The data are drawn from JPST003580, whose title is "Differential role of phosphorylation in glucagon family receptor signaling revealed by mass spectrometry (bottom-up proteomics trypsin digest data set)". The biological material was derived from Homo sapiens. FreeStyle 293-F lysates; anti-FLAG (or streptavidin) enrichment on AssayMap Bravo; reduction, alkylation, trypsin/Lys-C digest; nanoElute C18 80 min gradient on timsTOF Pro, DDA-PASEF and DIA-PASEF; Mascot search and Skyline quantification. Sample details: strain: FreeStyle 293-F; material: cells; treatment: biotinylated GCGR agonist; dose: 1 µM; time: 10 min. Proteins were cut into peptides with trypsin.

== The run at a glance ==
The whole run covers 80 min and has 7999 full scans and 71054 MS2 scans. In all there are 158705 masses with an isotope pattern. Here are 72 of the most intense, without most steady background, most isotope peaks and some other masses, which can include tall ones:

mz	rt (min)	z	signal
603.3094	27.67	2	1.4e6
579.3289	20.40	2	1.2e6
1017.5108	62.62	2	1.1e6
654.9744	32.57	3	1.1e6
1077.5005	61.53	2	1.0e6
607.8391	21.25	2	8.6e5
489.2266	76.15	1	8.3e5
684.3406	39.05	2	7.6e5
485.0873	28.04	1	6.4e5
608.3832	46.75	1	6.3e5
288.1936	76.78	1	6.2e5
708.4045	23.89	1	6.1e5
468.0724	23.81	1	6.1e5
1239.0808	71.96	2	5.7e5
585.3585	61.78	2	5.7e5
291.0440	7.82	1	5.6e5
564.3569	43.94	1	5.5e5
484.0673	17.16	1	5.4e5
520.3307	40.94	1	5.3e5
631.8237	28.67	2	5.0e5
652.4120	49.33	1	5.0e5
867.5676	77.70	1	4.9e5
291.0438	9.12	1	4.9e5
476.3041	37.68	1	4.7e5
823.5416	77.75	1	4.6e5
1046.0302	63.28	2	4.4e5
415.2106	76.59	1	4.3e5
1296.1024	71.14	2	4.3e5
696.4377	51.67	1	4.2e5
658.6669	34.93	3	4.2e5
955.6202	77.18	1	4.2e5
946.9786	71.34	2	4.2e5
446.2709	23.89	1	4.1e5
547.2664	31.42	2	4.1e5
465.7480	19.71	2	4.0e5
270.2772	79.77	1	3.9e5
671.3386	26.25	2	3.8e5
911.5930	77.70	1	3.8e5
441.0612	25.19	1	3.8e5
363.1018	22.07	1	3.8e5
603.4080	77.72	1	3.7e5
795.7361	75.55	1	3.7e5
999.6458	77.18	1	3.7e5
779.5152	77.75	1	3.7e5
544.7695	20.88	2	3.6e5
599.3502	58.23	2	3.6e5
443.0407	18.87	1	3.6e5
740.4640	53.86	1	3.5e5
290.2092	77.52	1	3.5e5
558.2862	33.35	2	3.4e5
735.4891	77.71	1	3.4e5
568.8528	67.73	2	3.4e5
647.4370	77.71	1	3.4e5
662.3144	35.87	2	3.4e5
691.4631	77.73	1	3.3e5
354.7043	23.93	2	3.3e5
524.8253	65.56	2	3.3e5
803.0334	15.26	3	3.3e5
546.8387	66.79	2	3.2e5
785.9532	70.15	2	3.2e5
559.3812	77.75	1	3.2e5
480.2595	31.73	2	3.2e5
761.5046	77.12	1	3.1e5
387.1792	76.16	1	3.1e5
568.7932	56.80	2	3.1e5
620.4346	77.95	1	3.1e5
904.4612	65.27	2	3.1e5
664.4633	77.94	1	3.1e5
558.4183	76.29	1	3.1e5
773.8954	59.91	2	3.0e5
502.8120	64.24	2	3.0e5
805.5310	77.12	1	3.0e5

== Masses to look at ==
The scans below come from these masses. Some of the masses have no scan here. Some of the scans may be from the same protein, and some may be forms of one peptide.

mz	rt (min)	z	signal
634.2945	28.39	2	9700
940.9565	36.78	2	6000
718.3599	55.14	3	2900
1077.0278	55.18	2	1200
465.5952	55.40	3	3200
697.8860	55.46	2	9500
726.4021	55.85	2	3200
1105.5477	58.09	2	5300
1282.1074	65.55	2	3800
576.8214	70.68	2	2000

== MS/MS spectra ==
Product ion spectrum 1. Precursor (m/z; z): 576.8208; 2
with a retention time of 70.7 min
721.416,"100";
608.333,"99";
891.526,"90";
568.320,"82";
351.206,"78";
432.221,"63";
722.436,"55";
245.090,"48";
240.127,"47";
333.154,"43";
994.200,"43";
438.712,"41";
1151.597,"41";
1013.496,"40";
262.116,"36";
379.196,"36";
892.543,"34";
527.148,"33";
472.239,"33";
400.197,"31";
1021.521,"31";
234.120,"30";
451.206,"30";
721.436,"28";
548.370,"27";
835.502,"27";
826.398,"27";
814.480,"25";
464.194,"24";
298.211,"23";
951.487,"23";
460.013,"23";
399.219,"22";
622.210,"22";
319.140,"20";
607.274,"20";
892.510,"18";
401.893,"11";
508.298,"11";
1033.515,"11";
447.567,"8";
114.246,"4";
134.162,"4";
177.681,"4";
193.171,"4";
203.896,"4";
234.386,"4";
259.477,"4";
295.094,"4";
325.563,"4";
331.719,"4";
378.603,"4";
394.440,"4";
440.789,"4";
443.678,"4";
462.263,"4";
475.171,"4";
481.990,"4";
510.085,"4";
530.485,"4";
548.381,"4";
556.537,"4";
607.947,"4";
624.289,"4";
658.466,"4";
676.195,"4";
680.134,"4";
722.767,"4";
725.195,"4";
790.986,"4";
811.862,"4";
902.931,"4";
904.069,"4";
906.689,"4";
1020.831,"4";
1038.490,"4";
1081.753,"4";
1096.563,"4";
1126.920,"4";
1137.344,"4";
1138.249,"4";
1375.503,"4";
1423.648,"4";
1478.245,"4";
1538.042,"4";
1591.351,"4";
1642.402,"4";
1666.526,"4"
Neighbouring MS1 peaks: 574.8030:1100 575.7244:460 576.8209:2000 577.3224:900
Peptide: [+57.0215]-GFGLLGSIFGK
Assignment confidence: possible
Peak assignments: 351.206 = y3 +FGK, 608.333 = y6 +GSI, 721.416 = y7 +L, 891.526 = y9 +GL, 262.116 = b2 +[+57.0215]-GF, 319.140 = b3 +G, 432.221 = b4 +L, 234.120 = a2, 568.320 = parent-NH3²⁺

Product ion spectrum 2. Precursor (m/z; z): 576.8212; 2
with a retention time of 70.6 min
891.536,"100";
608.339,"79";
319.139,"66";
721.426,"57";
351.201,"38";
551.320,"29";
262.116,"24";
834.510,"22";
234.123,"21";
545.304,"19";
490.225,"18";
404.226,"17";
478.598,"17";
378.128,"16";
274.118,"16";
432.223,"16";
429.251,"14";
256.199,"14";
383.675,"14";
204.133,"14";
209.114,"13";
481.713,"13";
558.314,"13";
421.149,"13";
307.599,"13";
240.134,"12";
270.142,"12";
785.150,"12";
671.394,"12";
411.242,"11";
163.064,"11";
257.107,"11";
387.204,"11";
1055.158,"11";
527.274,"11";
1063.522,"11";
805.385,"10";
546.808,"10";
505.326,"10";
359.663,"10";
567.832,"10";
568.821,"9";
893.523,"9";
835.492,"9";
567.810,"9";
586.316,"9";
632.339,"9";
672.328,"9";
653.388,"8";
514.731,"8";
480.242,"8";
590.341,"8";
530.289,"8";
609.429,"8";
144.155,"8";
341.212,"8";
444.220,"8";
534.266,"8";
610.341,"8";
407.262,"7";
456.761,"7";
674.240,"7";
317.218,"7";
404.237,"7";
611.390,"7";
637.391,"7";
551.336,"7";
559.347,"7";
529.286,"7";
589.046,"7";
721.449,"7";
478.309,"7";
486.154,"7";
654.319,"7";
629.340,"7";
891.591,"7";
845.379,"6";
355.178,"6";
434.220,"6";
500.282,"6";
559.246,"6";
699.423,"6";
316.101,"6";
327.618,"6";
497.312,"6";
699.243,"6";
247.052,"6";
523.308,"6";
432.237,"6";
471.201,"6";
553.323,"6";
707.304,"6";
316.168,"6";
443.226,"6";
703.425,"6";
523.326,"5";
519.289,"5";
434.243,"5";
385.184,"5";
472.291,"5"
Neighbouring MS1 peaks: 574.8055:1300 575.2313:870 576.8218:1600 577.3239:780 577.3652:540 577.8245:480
Peptide: [+57.0215]-GFGLLGSIFGK
Assignment confidence: likely
Peak assignments: 204.133 = y2 +GK, 351.201 = y3 +F, 551.320 = y5 +SI, 608.339 = y6 +G, 721.426 = y7 +L, 834.510 = y8 +L, 891.536 = y9 +G, 262.116 = b2 +[+57.0215]-GF, 319.139 = b3 +G, 432.223 = b4 +L, 545.304 = b5 +L, 590.341 = y6-H2O, 703.425 = y7-H2O, 234.123 = a2, 404.226 = a4, 567.810 = parent-H2O²⁺

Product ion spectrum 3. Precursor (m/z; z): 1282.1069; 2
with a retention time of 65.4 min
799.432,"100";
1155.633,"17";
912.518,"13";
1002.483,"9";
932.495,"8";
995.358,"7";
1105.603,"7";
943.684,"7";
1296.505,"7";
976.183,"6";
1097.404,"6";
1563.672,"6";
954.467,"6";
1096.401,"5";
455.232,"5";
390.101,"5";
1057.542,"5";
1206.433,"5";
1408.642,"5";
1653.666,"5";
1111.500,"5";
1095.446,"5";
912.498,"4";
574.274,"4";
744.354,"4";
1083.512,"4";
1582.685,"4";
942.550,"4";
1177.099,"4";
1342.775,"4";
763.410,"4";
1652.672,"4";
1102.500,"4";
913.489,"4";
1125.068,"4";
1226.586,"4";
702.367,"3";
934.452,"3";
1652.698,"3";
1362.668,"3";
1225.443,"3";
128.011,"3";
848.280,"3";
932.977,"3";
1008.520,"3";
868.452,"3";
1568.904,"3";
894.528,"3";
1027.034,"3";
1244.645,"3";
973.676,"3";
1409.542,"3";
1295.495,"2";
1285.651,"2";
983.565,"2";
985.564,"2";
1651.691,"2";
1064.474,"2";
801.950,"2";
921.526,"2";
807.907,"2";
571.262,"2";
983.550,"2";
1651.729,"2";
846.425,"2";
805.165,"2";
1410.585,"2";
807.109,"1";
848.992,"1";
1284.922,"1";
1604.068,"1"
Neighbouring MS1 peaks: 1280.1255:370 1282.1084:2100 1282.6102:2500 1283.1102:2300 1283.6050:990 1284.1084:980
Peptide: [+57.0215]-ANC[+57.0215]SDNEFTQALTAAIPPESLTR
Assignment confidence: possible
Peak assignments: 702.367 = y6, 799.432 = y7 +P, 912.518 = y8 +I, 983.550 = y9 +A, 1155.633 = y11 +TA, 848.280 = b7, 995.358 = b8 +F, 1096.401 = b9 +T, 1295.495 = b11 +QA, 1651.691 = b15, 1206.433 = b10-H2O, 1097.404 = b9+i, 1652.698 = b15+i

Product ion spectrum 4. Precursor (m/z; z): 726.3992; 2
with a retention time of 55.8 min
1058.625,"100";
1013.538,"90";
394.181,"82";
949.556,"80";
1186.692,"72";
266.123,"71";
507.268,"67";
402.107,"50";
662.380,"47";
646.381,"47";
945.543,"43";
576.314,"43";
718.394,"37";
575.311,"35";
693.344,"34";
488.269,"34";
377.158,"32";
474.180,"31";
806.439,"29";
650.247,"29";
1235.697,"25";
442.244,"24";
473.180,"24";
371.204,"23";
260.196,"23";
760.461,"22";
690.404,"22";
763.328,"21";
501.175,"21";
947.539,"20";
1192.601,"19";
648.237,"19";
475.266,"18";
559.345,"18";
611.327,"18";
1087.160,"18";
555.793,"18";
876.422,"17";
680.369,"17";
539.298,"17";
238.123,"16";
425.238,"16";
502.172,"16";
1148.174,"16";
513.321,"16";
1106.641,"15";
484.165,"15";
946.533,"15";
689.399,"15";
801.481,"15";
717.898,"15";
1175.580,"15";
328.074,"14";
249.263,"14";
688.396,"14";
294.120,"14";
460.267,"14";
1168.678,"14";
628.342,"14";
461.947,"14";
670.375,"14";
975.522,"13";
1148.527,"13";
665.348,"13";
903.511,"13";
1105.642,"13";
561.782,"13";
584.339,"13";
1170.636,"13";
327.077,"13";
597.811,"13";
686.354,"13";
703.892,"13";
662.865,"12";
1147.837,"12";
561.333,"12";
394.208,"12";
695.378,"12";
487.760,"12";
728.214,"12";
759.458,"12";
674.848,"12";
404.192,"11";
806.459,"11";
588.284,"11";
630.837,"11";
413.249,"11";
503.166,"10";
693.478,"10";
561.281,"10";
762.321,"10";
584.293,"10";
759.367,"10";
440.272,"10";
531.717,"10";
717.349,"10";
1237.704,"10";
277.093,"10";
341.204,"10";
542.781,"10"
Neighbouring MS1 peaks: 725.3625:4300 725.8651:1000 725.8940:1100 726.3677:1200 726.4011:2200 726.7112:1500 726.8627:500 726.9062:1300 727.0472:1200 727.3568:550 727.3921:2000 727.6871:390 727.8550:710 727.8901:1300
Peptide: [+57.0215]-AHQLWLSVEALK
Assignment confidence: probable
Peak assignments: 260.196 = y2 +LK, 559.345 = y5 +VEA, 646.381 = y6 +S, 759.458 = y7 +L, 945.543 = y8 +W, 1058.625 = y9 +L, 1186.692 = y10 +Q, 662.380 = y11²⁺ +H, 266.123 = b2 +[+57.0215]-AH, 394.181 = b3 +Q, 507.268 = b4 +L, 693.344 = b5 +W, 806.439 = b6 +L, 561.281 = b9²⁺ +SVE, 1192.601 = b10 +A, 1168.678 = y10-H2O, 377.158 = b3-NH3, 876.422 = b7-NH3, 975.522 = b8-NH3, 487.760 = b8-H2O²⁺, 1175.580 = b10-NH3, 665.348 = a5, 717.898 = parent-NH3²⁺, 561.782 = b9²⁺+i

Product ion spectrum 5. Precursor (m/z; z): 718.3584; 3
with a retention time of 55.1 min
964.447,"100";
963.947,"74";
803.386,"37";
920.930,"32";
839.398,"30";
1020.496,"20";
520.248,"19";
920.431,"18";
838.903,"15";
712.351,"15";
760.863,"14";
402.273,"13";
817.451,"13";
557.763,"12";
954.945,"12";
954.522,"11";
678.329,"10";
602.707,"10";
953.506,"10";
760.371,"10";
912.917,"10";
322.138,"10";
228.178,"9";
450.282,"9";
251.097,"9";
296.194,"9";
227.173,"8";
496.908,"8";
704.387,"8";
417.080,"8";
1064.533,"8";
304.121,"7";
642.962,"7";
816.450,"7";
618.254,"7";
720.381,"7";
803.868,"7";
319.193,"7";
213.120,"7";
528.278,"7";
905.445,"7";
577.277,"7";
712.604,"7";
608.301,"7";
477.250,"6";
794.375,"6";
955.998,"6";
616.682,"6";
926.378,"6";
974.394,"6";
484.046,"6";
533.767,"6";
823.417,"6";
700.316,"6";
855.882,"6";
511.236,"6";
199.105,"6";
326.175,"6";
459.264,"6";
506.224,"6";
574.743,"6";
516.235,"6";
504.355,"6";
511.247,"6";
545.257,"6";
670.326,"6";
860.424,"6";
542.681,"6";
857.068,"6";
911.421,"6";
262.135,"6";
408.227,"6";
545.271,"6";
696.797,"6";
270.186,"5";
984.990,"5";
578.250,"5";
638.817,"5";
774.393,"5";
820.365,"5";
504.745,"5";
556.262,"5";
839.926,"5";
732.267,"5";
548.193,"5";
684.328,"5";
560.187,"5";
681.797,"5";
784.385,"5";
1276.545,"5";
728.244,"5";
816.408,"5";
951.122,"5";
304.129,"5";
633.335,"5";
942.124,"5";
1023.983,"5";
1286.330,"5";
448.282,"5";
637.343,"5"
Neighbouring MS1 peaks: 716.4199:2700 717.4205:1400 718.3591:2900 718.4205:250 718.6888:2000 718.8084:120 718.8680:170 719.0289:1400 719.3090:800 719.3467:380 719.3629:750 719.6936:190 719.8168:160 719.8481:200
Peptide: LLSYASYC[+57.0215]IEHGDLELAAK
Assignment confidence: confident
Peak assignments: 402.273 = y4, 816.450 = y8, 953.506 = y9 +H, 477.250 = y9²⁺, 678.329 = y12²⁺ +C[+57.0215]IE, 803.386 = y14²⁺ +SY, 838.903 = y15²⁺ +A, 920.431 = y16²⁺ +Y, 963.947 = y17²⁺ +S, 1020.496 = y18²⁺ +L, 227.173 = b2 +LL, 1064.533 = y10-H2O, 794.375 = y14-H2O²⁺, 911.421 = y16-H2O²⁺, 954.945 = y17-H2O²⁺, 296.194 = b3-H2O, 459.264 = b4-H2O, 712.351 = parent-H2O³⁺, 304.129 = int SYA-H2O, 322.138 = int SYA, 839.398 = y15²⁺+i, 920.930 = y16²⁺+i, 964.447 = y17²⁺+i

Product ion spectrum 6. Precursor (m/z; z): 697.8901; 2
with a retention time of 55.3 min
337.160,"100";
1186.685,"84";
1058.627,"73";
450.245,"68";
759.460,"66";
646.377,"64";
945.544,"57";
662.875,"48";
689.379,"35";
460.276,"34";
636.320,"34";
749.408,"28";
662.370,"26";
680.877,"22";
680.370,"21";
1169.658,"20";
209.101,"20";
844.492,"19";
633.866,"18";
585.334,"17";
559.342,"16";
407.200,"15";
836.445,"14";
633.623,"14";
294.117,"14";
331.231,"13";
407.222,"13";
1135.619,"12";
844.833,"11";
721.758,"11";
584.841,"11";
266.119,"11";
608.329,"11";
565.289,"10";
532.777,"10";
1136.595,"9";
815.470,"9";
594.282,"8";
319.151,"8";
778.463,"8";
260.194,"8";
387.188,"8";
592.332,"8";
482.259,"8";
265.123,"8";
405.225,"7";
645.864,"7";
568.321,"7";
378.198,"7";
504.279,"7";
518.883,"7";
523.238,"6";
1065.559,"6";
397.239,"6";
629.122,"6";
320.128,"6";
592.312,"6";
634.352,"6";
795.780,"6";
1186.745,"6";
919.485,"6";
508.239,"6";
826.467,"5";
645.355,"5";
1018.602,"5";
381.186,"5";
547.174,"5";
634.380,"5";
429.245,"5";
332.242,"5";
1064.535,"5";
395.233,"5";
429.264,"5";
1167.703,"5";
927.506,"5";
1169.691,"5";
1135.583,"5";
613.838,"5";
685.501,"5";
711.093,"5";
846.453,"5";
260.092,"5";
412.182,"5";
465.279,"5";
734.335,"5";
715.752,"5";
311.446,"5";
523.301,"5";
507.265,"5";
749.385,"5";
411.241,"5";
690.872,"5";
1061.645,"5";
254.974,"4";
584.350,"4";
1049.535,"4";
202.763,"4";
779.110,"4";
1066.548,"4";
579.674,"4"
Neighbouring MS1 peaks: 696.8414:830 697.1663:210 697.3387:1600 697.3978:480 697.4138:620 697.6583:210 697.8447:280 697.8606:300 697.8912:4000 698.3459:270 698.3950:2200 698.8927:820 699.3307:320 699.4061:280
Relative to scan 4, the neutral mass is about 57.02 Da lighter. Recurring here: that scan's y2, y5, y6, y7, y8, y9, y10 and y11²⁺. Shifted by that mass: scan 4's b2 to 209.101, b3 to 337.160, b4 to 450.245, b5 to 636.320, b6 to 749.408.
Peptide: AHQLWLSVEALK
Assignment confidence: confident
Peak assignments: 260.194 = y2 +LK, 331.231 = y3 +A, 460.276 = y4 +E, 559.342 = y5 +V, 646.377 = y6 +S, 759.460 = y7 +L, 945.544 = y8 +W, 1058.627 = y9 +L, 1186.685 = y10 +Q, 662.370 = y11²⁺ +H, 209.101 = b2 +AH, 337.160 = b3 +Q, 450.245 = b4 +L, 636.320 = b5 +W, 749.408 = b6 +L, 836.445 = b7 +S, 1064.535 = b9 +VE, 532.777 = b9²⁺, 1135.583 = b10 +A, 1169.658 = y10-NH3, 584.841 = y10-H2O²⁺, 585.334 = y10-NH3²⁺, 319.151 = b3-H2O, 608.329 = a5, 689.379 = parent-NH3²⁺, 387.188 = int SVEA, 565.289 = int HQLW

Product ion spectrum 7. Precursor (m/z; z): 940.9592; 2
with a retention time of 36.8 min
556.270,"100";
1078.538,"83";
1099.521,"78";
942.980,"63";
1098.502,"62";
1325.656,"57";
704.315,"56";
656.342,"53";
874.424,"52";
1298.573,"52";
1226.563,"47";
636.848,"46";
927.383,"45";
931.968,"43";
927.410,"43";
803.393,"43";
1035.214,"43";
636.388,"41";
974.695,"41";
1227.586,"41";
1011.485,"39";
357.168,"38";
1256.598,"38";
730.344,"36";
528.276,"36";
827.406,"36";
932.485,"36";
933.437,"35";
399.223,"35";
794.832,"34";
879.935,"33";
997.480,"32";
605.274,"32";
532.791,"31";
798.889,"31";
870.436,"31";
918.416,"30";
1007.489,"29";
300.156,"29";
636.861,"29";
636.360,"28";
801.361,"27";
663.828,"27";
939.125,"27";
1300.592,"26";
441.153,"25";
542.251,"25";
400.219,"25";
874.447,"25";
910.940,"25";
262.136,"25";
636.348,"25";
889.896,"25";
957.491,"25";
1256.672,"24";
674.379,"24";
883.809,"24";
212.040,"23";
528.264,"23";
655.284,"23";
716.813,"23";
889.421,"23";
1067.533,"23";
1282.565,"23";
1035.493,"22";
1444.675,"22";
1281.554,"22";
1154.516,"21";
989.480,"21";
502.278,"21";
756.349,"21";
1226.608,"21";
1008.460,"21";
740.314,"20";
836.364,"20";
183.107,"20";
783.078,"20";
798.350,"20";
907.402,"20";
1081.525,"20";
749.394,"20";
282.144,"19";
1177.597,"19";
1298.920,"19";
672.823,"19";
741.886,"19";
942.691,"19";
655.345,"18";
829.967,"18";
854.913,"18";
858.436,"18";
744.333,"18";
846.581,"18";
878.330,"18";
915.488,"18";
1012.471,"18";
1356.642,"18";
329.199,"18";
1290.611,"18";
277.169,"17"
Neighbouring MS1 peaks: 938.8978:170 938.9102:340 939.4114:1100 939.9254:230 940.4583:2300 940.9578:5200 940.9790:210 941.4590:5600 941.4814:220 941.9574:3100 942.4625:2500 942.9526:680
Peptide: no peptide assigned

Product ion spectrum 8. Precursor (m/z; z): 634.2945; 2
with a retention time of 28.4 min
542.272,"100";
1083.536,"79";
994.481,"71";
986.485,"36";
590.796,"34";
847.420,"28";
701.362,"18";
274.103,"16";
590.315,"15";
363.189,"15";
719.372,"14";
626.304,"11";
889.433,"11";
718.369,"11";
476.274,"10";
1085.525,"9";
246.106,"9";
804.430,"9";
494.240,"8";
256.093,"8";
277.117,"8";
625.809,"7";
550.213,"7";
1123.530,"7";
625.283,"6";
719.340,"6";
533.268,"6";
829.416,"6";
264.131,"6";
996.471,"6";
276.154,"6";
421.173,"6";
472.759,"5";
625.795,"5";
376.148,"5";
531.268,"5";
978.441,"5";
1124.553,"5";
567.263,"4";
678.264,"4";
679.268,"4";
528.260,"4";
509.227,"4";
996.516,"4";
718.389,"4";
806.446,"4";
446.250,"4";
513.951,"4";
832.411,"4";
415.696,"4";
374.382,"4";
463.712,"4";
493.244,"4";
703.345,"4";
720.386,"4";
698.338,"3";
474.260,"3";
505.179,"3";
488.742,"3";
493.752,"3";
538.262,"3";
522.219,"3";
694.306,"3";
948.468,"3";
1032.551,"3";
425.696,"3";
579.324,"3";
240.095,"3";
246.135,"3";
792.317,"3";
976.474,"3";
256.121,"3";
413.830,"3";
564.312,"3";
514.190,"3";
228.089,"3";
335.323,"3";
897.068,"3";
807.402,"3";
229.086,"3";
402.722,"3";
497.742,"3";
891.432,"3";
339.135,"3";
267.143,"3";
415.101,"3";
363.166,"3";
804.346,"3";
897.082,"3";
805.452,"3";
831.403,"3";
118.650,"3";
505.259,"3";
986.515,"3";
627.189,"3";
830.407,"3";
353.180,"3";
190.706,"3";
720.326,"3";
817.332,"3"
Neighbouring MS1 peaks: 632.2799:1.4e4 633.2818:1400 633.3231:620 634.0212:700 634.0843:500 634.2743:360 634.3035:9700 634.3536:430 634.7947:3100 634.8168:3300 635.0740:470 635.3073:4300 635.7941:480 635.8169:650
Peptide: [+57.0215]-SEFEQNLSEK
Assignment confidence: probable
Peak assignments: 276.154 = y2 +EK, 363.189 = y3 +S, 476.274 = y4 +L, 590.315 = y5 +N, 718.369 = y6 +Q, 847.420 = y7 +E, 994.481 = y8 +F, 497.742 = y8²⁺, 1123.530 = y9 +E, 274.103 = b2 +[+57.0215]-SE, 421.173 = b3 +F, 550.213 = b4 +E, 678.264 = b5 +Q, 792.317 = b6 +N, 829.416 = y7-H2O, 415.696 = y7-NH3²⁺, 976.474 = y8-H2O, 488.742 = y8-H2O²⁺, 256.093 = b2-H2O, 246.106 = a2, 522.219 = a4, 625.283 = parent-H2O²⁺

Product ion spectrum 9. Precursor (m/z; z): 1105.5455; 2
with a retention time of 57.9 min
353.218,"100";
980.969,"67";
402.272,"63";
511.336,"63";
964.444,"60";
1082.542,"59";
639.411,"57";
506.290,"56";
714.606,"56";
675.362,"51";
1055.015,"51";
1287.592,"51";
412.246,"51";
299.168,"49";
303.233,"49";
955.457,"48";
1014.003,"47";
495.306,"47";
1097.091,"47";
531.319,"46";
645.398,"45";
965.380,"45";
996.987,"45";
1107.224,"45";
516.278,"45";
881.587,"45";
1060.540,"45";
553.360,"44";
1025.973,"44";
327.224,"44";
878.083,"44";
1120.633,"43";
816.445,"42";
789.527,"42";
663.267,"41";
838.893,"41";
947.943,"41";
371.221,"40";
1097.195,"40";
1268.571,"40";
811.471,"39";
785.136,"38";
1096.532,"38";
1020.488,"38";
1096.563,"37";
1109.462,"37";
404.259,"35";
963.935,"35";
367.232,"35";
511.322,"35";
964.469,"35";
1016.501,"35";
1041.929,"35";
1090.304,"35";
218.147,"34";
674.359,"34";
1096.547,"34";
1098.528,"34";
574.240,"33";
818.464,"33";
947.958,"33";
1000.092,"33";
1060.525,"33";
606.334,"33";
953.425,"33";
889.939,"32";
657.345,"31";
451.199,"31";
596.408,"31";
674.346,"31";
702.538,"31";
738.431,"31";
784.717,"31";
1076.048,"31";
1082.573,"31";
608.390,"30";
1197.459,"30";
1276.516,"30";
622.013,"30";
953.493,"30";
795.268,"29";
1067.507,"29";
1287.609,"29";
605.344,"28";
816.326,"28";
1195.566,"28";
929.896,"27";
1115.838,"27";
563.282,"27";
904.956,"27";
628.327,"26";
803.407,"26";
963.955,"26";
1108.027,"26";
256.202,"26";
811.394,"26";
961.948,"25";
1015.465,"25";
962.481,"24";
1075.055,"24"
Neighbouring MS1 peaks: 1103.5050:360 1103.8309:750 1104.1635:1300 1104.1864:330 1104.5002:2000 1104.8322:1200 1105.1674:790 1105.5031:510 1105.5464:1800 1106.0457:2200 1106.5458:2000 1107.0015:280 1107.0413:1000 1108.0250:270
Compared with scan 5, the neutral mass is about 57.02 Da heavier. Shared peaks include scan 5's y4, y8, y9, y15²⁺, y17²⁺ and y18²⁺.
Peptide: [+57.0215]-LLSYASYC[+57.0215]IEHGDLELAAK
Assignment confidence: probable
Peak assignments: 218.147 = y2 +AK, 402.272 = y4 +LA, 531.319 = y5 +E, 816.445 = y8 +GDL, 953.493 = y9 +H, 1082.542 = y10 +E, 838.893 = y15²⁺, 963.955 = y17²⁺ +SY, 1020.488 = y18²⁺ +L, 1015.465 = b8, 996.987 = b17²⁺, 353.218 = b3-H2O, 516.278 = b4-H2O, 674.346 = b6-H2O, 256.202 = a2, 1096.532 = parent-H2O²⁺

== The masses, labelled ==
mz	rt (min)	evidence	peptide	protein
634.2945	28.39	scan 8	[+57.0215]-SEFEQNLSEK	IMMT
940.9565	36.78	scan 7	not assigned	-
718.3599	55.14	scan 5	LLSYASYC[+57.0215]IEHGDLELAAK	IMMT
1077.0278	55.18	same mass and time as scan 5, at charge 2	LLSYASYC[+57.0215]IEHGDLELAAK	IMMT
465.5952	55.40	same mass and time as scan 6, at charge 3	AHQLWLSVEALK	IMMT
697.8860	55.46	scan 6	AHQLWLSVEALK	IMMT
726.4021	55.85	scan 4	[+57.0215]-AHQLWLSVEALK	IMMT
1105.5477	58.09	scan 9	[+57.0215]-LLSYASYC[+57.0215]IEHGDLELAAK	IMMT
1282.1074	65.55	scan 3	[+57.0215]-ANC[+57.0215]SDNEFTQALTAAIPPESLTR (only a guess)	IMMT, if the peptide is right
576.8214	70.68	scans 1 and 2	[+57.0215]-GFGLLGSIFGK (uncertain)	VKORC1L1, if the peptide is right

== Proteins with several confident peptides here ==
- Scans 4, 5, 6, 8 and 9: 3 peptides of MICOS complex subunit MIC60 (IMMT, Q16891). These scans cover residues 507-516, 566-577 and 690-708 of its 758 residues. Scan 3 may belong here too.